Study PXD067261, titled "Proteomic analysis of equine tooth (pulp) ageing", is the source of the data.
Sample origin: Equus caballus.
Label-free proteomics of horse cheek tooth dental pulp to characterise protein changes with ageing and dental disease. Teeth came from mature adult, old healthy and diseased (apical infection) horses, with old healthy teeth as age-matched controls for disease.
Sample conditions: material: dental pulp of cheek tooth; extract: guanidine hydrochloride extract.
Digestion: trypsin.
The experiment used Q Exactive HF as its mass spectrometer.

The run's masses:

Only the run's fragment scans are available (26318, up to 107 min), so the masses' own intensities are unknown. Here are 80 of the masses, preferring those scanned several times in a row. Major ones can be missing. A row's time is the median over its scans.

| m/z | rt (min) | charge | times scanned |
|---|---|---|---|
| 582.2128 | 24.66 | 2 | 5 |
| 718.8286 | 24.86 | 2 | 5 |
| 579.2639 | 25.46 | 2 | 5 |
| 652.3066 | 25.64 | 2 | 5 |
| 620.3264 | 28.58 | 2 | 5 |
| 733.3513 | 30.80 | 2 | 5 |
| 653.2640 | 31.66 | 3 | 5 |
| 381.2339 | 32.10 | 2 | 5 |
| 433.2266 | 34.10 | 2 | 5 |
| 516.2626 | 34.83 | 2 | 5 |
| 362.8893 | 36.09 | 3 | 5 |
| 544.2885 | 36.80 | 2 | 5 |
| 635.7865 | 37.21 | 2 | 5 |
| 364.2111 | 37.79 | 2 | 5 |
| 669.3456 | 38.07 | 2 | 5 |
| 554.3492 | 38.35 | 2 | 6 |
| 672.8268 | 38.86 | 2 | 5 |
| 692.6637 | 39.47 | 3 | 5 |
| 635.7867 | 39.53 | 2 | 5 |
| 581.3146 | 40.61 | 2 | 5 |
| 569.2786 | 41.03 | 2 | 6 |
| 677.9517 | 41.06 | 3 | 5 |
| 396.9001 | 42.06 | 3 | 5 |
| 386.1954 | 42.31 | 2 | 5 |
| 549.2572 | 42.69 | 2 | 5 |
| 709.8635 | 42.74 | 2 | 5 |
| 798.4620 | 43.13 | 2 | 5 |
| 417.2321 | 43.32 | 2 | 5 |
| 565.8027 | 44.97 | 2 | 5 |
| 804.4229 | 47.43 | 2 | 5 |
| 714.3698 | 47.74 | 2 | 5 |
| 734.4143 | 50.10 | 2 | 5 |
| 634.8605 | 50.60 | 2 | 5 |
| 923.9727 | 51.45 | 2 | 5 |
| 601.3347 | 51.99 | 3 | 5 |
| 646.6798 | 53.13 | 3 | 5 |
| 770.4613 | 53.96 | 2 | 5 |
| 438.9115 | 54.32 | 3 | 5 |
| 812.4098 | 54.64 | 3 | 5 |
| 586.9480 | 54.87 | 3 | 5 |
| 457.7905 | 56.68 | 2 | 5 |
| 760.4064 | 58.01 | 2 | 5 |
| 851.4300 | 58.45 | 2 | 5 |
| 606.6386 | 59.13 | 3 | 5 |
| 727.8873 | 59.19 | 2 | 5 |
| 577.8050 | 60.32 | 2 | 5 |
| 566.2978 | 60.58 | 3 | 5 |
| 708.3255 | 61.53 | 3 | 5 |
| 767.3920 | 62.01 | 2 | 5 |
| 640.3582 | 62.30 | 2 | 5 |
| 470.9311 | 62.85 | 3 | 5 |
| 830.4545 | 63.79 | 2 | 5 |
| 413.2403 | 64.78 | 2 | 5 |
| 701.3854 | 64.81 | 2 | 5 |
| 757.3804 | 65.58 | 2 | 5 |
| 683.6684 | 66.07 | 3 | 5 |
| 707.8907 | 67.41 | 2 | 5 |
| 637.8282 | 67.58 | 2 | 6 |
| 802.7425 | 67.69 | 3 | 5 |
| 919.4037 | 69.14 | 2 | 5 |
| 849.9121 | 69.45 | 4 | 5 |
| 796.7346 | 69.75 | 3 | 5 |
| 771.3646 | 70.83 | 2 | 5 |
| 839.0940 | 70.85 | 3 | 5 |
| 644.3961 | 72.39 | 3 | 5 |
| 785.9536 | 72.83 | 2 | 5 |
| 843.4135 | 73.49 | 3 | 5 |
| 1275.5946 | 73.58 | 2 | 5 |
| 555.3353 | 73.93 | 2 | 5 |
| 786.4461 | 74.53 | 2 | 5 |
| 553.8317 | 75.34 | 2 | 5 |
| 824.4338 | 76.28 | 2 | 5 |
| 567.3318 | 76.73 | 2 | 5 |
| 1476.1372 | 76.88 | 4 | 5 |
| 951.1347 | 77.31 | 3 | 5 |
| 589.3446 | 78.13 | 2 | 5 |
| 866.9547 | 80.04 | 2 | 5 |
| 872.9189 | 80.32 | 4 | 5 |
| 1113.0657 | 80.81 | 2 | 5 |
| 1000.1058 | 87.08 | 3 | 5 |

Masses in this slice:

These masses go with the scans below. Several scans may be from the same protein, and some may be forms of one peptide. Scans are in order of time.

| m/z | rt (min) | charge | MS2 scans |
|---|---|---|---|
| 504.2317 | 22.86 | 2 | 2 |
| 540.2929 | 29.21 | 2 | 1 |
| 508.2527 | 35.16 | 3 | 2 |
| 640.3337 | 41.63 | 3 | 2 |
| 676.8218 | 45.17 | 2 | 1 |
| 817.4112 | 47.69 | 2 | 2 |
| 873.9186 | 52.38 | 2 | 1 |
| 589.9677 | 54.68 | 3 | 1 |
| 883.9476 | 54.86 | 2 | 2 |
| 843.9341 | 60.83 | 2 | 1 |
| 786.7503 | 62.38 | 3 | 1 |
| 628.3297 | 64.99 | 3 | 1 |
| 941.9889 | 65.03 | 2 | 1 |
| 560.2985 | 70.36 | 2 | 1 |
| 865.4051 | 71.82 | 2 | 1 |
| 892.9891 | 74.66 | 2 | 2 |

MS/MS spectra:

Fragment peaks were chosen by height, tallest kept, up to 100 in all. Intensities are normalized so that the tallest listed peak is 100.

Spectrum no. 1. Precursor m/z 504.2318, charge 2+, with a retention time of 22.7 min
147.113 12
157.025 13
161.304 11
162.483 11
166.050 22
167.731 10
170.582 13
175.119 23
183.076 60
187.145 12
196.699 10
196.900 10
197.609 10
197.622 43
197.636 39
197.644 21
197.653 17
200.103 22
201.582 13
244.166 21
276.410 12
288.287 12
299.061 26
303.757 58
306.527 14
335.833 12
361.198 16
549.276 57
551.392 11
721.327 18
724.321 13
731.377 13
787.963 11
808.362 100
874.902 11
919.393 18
Peptide candidates:
  AQSGDTSWR | 99%
Source protein: Nestin (NES, F6YXF3)
Peak labels: 175.119 y1+; 361.198 y2+; 549.276 y4+; 721.327 y6+; 808.362 y7+; 200.103 b2+; 919.393 y8-NH3+; 183.076 b2-NH3+

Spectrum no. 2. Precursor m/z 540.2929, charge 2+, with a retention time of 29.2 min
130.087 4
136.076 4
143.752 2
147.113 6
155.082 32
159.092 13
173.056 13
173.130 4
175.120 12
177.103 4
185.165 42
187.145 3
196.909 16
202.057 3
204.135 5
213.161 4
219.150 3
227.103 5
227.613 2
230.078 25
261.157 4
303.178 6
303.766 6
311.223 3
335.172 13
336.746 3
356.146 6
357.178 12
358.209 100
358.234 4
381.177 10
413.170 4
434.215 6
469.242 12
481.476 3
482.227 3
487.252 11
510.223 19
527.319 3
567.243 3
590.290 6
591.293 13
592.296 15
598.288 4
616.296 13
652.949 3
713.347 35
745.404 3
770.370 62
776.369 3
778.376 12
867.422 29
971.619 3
Peptide candidates:
  VLPGPEEPGGK | 99%
Source protein: Nestin (NES, F6YXF3)
Peak labels: 147.113 y1+; 204.135 y2+; 261.157 y3+; 358.209 y4+; 487.252 y5+; 616.296 y6+; 713.347 y7+; 357.178 y7++; 770.370 y8+; 867.422 y9+; 434.215 y9++; 213.161 b2+; 130.087 y1-NH3+; 469.242 y5-H2O+; 598.288 y6-H2O+; 185.165 a2+; 155.082 internal-PG; 227.103 internal-PE; 356.146 internal-PEE; 381.177 internal-PGPE; 413.170 internal-GPEE; 510.223 internal-PGPEE; 567.243 internal-PEEPGG

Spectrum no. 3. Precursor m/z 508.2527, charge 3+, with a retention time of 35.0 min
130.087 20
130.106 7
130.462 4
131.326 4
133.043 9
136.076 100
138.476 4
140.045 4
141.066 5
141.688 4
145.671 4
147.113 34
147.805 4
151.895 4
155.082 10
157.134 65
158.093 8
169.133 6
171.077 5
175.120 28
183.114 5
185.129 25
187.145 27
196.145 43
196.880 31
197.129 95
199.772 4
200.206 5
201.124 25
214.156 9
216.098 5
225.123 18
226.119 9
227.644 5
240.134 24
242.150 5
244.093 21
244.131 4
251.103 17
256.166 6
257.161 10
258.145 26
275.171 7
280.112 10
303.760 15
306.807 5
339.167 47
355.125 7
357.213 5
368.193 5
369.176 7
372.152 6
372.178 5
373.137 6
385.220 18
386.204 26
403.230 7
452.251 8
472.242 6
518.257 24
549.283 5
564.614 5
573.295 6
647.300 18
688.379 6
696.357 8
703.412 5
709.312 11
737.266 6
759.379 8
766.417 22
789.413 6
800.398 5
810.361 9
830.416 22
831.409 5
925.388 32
Peptide candidates:
  QIDLKDYEDQQK | 99%
Source protein: Fibrinogen alpha chain (FGA, A0A3Q2HTG2)
Peak labels: 147.113 y1+; 275.171 y2+; 403.230 y3+; 518.257 y4+; 647.300 y5+; 810.361 y6+; 925.388 y7+; 242.150 b2+; 130.087 y1-NH3+; 257.161 y2-H2O+; 258.145 y2-NH3+; 385.220 y3-H2O+; 386.204 y3-NH3+; 225.123 b2-NH3+; 339.167 b3-H2O+; 452.251 b4-H2O+; 696.357 b6-NH3+; 214.156 a2+; 355.125 internal-EDQ-H2O; 357.213 internal-DLK; 372.152 internal-DQQ; 373.137 internal-EDQ; 472.242 internal-DLKD; 136.076 immonium Y

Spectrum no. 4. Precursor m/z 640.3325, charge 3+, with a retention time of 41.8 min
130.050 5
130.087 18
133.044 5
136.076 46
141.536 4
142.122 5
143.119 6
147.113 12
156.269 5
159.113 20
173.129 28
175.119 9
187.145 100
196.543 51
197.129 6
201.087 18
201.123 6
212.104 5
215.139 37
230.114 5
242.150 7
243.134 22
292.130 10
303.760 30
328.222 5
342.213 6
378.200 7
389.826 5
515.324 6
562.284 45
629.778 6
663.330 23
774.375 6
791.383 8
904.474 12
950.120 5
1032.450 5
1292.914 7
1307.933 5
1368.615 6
Peptide candidates:
  TLLEAEN(deam)SRLQTPSSGSK | 60%
  TLLEAENSRLQTPSSGSK as its M+1 isotope | 30%
The 1 Da shift has two readings: isotope or deamidation.
Source protein: Nestin (NES, F6YXF3)
Peak labels (best match): 147.113 y1+; 378.200 y4+; 562.284 y6+; 663.330 y7+; 791.383 y8+; 904.474 y9+; 215.139 b2+; 328.222 b3+; 130.087 y1-NH3+; 197.129 b2-H2O+; 187.145 a2+; 201.087 internal-EA; 212.104 internal-QT-H2O; 230.114 internal-QT; 242.150 internal-LQ; 243.134 internal-LE

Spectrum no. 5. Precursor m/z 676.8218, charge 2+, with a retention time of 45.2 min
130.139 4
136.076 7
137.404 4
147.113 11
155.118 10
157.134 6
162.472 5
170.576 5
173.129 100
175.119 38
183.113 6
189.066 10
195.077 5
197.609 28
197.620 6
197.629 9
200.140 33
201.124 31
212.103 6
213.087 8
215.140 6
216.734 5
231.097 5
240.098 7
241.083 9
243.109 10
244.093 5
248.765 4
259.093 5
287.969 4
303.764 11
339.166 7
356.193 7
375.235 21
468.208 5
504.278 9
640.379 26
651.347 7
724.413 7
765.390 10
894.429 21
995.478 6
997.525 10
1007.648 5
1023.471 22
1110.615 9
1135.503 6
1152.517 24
Peptide candidates:
  SLEEENFESLR | 99%
Source protein: Nestin (NES, F6YXF3)
Peak labels: 175.119 y1+; 375.235 y3+; 504.278 y4+; 651.347 y5+; 765.390 y6+; 894.429 y7+; 1023.471 y8+; 1152.517 y9+; 201.124 b2+; 183.113 b2-H2O+; 173.129 a2+; 231.097 internal-EE-CO; 241.083 internal-EE-H2O; 244.093 internal-EN; 259.093 internal-EE
Probably mixed in: NQLEEVPSALPR, charge 2, m/z 676.86; its peaks: 243.109 b2+; 356.193 b3+; 640.379 y6+; 997.525 y9+; 1110.615 y10+

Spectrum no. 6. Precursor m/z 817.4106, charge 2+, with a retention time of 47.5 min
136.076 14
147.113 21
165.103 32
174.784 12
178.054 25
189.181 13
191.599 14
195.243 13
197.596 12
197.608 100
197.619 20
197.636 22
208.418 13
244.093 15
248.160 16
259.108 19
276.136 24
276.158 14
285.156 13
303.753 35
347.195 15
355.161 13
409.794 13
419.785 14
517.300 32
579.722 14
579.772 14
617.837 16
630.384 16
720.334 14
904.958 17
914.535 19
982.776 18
Peptide candidates:
  FQEEGEGQVLGLAEK | 99%
Source protein: Nestin (NES, F6YXF3)
Peak labels: 147.113 y1+; 276.158 y2+; 347.195 y3+; 517.300 y5+; 630.384 y6+; 914.535 y9+; 276.136 b2+; 259.108 b2-NH3+; 244.093 internal-GEG; 285.156 internal-GQV

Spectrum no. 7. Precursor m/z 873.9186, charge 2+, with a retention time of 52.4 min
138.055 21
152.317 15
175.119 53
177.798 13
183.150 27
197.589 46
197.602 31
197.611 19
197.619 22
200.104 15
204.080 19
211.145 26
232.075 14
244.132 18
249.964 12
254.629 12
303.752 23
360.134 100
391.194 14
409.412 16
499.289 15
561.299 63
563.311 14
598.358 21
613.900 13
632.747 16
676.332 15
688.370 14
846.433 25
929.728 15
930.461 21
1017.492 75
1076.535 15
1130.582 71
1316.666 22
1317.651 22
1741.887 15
Peptide candidates:
  C(cam)AQAWLSNQAAELER | 99%
Source protein: Nestin (NES, F6YXF3)
Peak labels: 175.119 y1+; 688.370 y6+; 930.461 y8+; 1017.492 y9+; 1130.582 y10+; 1316.666 y11+; 232.075 b2+; 360.134 b3+; 204.080 a2+; 200.104 internal-AQ
Probably mixed in: VDKGVVPLAGTDGETTTQGLDGLSER, charge 3, m/z 872.45; its peaks: 391.194 y3+; 499.289 b5+; 561.299 y5+; 598.358 b6+; 676.332 y6+; 846.433 y8+

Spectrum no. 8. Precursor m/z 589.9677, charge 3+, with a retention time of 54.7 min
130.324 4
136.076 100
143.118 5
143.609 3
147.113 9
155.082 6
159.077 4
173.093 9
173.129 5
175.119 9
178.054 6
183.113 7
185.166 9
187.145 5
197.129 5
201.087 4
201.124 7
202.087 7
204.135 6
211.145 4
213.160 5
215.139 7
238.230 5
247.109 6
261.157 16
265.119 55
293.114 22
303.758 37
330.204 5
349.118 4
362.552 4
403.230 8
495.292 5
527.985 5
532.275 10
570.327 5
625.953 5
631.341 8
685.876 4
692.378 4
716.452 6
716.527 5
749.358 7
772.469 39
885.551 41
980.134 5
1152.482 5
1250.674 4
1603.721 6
Peptide candidates:
  LSGTIYTAAEEVEAAGGK as its M+1 isotope | 90%
Source protein: Hydroxysteroid dehydrogenase-like protein 2 (HSDL2, A0A3Q2HJX2)
Peak labels: 147.113 y1+; 204.135 y2+; 261.157 y3+; 403.230 y5+; 532.275 y6+; 631.341 y7+; 201.124 b2+; 183.113 b2-H2O+; 173.129 a2+; 136.076 immonium Y

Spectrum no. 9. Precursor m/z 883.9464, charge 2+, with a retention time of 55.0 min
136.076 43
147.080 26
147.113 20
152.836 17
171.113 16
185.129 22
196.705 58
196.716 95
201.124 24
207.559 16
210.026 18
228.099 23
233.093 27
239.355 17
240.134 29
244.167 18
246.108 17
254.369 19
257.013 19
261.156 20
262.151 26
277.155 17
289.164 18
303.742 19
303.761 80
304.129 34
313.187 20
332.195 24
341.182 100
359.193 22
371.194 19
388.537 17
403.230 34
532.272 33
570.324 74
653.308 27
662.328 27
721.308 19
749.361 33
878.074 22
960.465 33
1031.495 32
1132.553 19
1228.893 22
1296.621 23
Peptide candidates:
  LSGTIYTAAEEVEAAGGK | 99%
Source protein: Hydroxysteroid dehydrogenase-like protein 2 (HSDL2, A0A3Q2HJX2)
Peak labels: 147.113 y1+; 261.156 y3+; 332.195 y4+; 403.230 y5+; 532.272 y6+; 960.465 y10+; 1031.495 y11+; 1132.553 y12+; 201.124 b2+; 359.193 b4+; 240.134 b3-H2O+; 341.182 b4-H2O+; 228.099 internal-SGT-H2O; 246.108 internal-SGT; 371.194 internal-VEAA; 136.076 immonium Y

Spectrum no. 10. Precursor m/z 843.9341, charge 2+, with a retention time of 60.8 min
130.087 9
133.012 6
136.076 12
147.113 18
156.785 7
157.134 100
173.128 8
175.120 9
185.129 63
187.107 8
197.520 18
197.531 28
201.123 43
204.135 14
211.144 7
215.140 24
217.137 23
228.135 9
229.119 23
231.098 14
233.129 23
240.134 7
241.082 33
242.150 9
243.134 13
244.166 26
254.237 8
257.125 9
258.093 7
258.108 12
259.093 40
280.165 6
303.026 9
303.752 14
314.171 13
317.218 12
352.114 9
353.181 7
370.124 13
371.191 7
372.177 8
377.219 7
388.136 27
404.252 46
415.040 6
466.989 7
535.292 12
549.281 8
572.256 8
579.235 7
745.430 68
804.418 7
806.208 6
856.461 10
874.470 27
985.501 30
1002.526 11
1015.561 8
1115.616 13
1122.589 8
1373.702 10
Peptide candidates:
  ALEEEIQEPLMSLGK | 99%
Source protein: Nestin (NES, F6YXF3)
Peak labels: 147.113 y1+; 204.135 y2+; 317.218 y3+; 404.252 y4+; 535.292 y5+; 745.430 y7+; 874.470 y8+; 1002.526 y9+; 1115.616 y10+; 1373.702 y12+; 185.129 b2+; 314.171 b3+; 572.256 b5+; 130.087 y1-NH3+; 187.107 y2-NH3+; 856.461 y8-H2O+; 985.501 y9-NH3+; 157.134 a2+; 173.128 internal-SL-CO; 201.123 internal-SL; 211.144 internal-PL; 215.140 internal-LE-CO; 231.098 internal-EE-CO; 241.082 internal-EE-H2O; 242.150 internal-IQ; 243.134 internal-LE; 258.108 internal-QE; 259.093 internal-EE; 353.181 internal-EIQ-H2O; 370.124 internal-EEE-H2O; 371.191 internal-EIQ; 372.177 internal-LEE; 388.136 internal-EEE

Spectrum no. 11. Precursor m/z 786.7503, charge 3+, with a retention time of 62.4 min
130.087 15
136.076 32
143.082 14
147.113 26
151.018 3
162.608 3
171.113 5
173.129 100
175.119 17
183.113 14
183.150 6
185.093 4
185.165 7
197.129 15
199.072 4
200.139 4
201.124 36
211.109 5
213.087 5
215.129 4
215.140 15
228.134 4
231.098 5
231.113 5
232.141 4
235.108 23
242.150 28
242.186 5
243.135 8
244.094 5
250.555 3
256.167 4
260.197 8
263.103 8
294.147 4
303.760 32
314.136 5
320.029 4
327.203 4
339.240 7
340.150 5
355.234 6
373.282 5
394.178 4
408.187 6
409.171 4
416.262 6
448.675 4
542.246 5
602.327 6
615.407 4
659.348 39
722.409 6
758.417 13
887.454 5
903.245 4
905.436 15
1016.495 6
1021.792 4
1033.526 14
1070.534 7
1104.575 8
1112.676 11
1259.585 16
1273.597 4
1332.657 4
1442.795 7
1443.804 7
Peptide candidates:
  SLETENLEPLKSTGEDLEILK | 90%
Source protein: Nestin (NES, F6YXF3)
Peak labels: 147.113 y1+; 260.197 y2+; 373.282 y3+; 615.407 y5+; 1104.575 y10+; 1442.795 y13+; 201.124 b2+; 130.087 y1-NH3+; 242.186 y2-H2O+; 183.113 b2-H2O+; 542.246 b5-H2O+; 173.129 a2+; 339.240 internal-PLK; 1443.804 y13+ isotope

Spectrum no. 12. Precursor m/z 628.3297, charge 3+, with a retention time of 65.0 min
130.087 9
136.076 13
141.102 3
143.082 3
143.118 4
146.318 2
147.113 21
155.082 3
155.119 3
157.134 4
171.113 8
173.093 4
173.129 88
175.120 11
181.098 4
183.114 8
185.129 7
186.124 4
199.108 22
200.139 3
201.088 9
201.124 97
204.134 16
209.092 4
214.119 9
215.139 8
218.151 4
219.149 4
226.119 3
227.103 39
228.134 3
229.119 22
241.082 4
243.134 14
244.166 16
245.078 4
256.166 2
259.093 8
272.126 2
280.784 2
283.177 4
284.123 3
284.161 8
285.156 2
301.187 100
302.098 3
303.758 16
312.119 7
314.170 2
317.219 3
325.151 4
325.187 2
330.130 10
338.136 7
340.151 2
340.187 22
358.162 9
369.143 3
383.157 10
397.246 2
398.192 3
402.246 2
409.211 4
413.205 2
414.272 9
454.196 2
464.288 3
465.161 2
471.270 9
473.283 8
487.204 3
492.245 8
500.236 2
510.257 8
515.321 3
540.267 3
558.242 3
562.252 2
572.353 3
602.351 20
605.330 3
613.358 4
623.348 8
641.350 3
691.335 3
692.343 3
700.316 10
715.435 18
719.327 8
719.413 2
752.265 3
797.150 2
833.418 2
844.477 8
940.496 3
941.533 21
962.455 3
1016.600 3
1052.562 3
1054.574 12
Peptide candidates:
  DLEEAAALEPELSTLPGK | 99%
Source protein: Nestin (NES, F6YXF3)
Peak labels: 147.113 y1+; 204.134 y2+; 301.187 y3+; 414.272 y4+; 515.321 y5+; 602.351 y6+; 715.435 y7+; 844.477 y8+; 941.533 y9+; 471.270 y9++; 229.119 b2+; 358.162 b3+; 487.204 b4+; 558.242 b5+; 700.316 b7+; 130.087 y1-NH3+; 186.124 y2-H2O+; 283.177 y3-H2O+; 284.161 y3-NH3+; 397.246 y4-NH3+; 1052.562 y10-H2O+; 340.151 b3-H2O+; 201.124 a2+; 143.082 internal-AA; 155.082 internal-PG; 157.134 internal-AL-CO; 173.093 internal-EA-CO; 185.129 internal-AL; 199.108 internal-EP-CO; 201.088 internal-EA; 209.092 internal-EP-H2O; 214.119 internal-AAA; 215.139 internal-TL; 227.103 internal-EP; 241.082 internal-EE-H2O; 243.134 internal-LE; 256.166 internal-AAL; 259.093 internal-EE; 272.126 internal-EAA; 312.119 internal-EEA-H2O; 314.170 internal-ALE; 330.130 internal-EEA; 340.187 internal-LEP; 641.350 internal-PELSTL

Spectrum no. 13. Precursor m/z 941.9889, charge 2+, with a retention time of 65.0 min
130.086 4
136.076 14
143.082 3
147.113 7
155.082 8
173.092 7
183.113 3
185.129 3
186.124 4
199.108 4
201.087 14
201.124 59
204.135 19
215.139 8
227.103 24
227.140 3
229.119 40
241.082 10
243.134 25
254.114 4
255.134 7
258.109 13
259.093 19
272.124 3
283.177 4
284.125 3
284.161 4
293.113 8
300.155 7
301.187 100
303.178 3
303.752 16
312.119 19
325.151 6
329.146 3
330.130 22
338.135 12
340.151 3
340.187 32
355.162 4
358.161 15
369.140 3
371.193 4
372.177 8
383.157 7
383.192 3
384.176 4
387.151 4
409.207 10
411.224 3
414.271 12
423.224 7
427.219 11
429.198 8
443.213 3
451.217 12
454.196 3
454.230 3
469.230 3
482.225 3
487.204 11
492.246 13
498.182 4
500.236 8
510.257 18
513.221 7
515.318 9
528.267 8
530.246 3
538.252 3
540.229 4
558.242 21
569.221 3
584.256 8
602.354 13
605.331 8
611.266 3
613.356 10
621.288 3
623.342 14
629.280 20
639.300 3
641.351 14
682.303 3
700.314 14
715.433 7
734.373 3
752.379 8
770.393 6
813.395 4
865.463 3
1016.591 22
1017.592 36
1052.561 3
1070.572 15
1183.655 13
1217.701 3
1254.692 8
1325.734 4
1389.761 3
Same neutral mass as scan 12, in a different charge state and at about the same time. The peaks in common include that scan's b7+, y1+, y2+, y3+, y4+, y5+, y6+ and y7+.
Peptide candidates:
  DLEEAAALEPELSTLPGK | 99%
Source protein: Nestin (NES, F6YXF3)
Peak labels: 147.113 y1+; 204.135 y2+; 301.187 y3+; 414.271 y4+; 515.318 y5+; 602.354 y6+; 715.433 y7+; 1070.572 y10+; 1183.655 y11+; 1254.692 y12+; 1325.734 y13+; 229.119 b2+; 358.161 b3+; 487.204 b4+; 558.242 b5+; 629.280 b6+; 700.314 b7+; 813.395 b8+; 130.086 y1-NH3+; 186.124 y2-H2O+; 283.177 y3-H2O+; 284.161 y3-NH3+; 1052.561 y10-H2O+; 340.151 b3-H2O+; 540.229 b5-H2O+; 611.266 b6-H2O+; 682.303 b7-H2O+; 201.124 a2+; 530.246 a5+; 254.114 internal-EAA-H2O; 272.124 internal-EAA; 312.119 internal-EEA-H2O; 330.130 internal-EEA; 340.187 internal-LEP; 372.177 internal-LEE; 411.224 internal-ALEP; 427.219 internal-PELS; 443.213 internal-LEEA; 469.230 internal-LEPE; 528.267 internal-PELST; 641.351 internal-PELSTL

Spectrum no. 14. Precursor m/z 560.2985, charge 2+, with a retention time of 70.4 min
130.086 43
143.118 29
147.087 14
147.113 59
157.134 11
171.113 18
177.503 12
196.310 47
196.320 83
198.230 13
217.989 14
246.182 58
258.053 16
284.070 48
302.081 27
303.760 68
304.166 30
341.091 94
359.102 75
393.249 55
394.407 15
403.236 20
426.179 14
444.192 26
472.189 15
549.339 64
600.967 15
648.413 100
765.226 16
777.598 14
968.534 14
Peptide candidates:
  C(pyrocam)GTGIVGVFVK | 70%
Source protein: PDZ and LIM domain 1 (PDLIM1, A0A9L0S3Z5), if the peptide is right
Peak labels: 147.113 y1+; 246.182 y2+; 393.249 y3+; 549.339 y5+; 648.413 y6+; 302.081 b3+; 359.102 b4+; 472.189 b5+; 130.086 y1-NH3+; 284.070 b3-H2O+; 341.091 b4-H2O+; 444.192 a5+; 143.118 internal-GI-CO; 171.113 internal-GI; 304.166 internal-GVF; 403.236 internal-VGVF

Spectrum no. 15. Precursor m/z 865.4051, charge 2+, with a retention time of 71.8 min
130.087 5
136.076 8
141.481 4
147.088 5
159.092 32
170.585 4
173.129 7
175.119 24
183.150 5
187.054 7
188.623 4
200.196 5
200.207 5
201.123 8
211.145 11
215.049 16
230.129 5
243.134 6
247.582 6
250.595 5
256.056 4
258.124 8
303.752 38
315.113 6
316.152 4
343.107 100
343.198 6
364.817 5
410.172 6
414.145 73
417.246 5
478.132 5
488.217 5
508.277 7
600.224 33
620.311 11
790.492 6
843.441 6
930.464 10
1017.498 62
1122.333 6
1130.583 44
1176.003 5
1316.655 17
Against scan 7, this peptide measures about 17.03 Da lighter. The peaks in common include scan 7's y1+, y8+, y9+, y10+ and y11+. Moved by the same mass: that scan's b2+ to 215.049, b3+ to 343.107.
Peptide candidates:
  C(pyrocam)AQAWLSNQAAELER | 75%
Source protein: Nestin (NES, F6YXF3), if the peptide is right
Peak labels: 175.119 y1+; 417.246 y3+; 930.464 y8+; 1017.498 y9+; 1130.583 y10+; 1316.655 y11+; 215.049 b2+; 343.107 b3+; 414.145 b4+; 600.224 b5+; 187.054 a2+; 315.113 a3+; 173.129 internal-LS-CO; 201.123 internal-LS; 230.129 internal-AW-CO; 243.134 internal-EL; 258.124 internal-AW; 159.092 immonium W

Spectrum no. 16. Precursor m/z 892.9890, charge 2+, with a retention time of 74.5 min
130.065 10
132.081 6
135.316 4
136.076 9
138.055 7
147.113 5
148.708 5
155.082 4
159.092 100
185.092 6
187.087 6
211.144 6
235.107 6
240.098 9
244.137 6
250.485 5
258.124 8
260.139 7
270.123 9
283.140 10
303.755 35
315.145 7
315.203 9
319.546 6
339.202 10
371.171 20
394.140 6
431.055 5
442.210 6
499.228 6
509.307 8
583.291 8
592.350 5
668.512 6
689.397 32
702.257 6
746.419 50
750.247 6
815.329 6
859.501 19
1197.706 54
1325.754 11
Peptide candidates:
  TTWAGAPLQLGPGQFLK | 90%
Source protein: Nestin (NES, F6YXF3)
Peak labels: 147.113 y1+; 592.350 y5+; 689.397 y6+; 746.419 y7+; 859.501 y8+; 1197.706 y11+; 1325.754 y13+; 185.092 b2-H2O+; 371.171 b3-H2O+; 442.210 b4-H2O+; 499.228 b5-H2O+; 155.082 internal-GP; 211.144 internal-PL; 258.124 internal-WA; 283.140 internal-PGQ; 315.145 internal-WAG; 339.202 internal-PLQ; 509.307 internal-PLQLG; 159.092 immonium W

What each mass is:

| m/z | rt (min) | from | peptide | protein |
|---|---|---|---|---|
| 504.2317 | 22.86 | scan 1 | AQSGDTSWR | NES |
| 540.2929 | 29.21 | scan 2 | VLPGPEEPGGK | NES |
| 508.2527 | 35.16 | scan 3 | QIDLKDYEDQQK | FGA |
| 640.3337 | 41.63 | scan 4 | TLLEAEN(deam)SRLQTPSSGSK (uncertain) | NES |
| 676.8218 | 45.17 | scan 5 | SLEEENFESLR | NES |
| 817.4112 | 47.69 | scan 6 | FQEEGEGQVLGLAEK | NES |
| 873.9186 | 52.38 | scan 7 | C(cam)AQAWLSNQAAELER | NES |
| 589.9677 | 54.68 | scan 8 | LSGTIYTAAEEVEAAGGK as its M+1 isotope | HSDL2 |
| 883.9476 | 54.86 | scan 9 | LSGTIYTAAEEVEAAGGK | HSDL2 |
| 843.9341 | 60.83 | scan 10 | ALEEEIQEPLMSLGK | NES |
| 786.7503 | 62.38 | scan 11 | SLETENLEPLKSTGEDLEILK | NES |
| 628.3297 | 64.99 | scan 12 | DLEEAAALEPELSTLPGK | NES |
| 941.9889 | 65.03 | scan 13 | DLEEAAALEPELSTLPGK | NES |
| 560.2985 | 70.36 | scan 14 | C(pyrocam)GTGIVGVFVK (uncertain) | PDLIM1, if the peptide is right |
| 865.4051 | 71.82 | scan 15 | C(pyrocam)AQAWLSNQAAELER (uncertain) | NES, if the peptide is right |
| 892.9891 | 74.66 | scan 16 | TTWAGAPLQLGPGQFLK | NES |

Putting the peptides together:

- Scans 1, 2, 4, 5, 6, 7, 10, 11, 12, 13 and 16: 10 peptides of Nestin (NES, F6YXF3). These scans cover residues 102-110, 178-192, 361-378, 497-507, 550-564, 606-620, 725-735, 986-1006, 1307-1324 and 1763-1779 of its 1795 residues. Scan 15 may belong here too.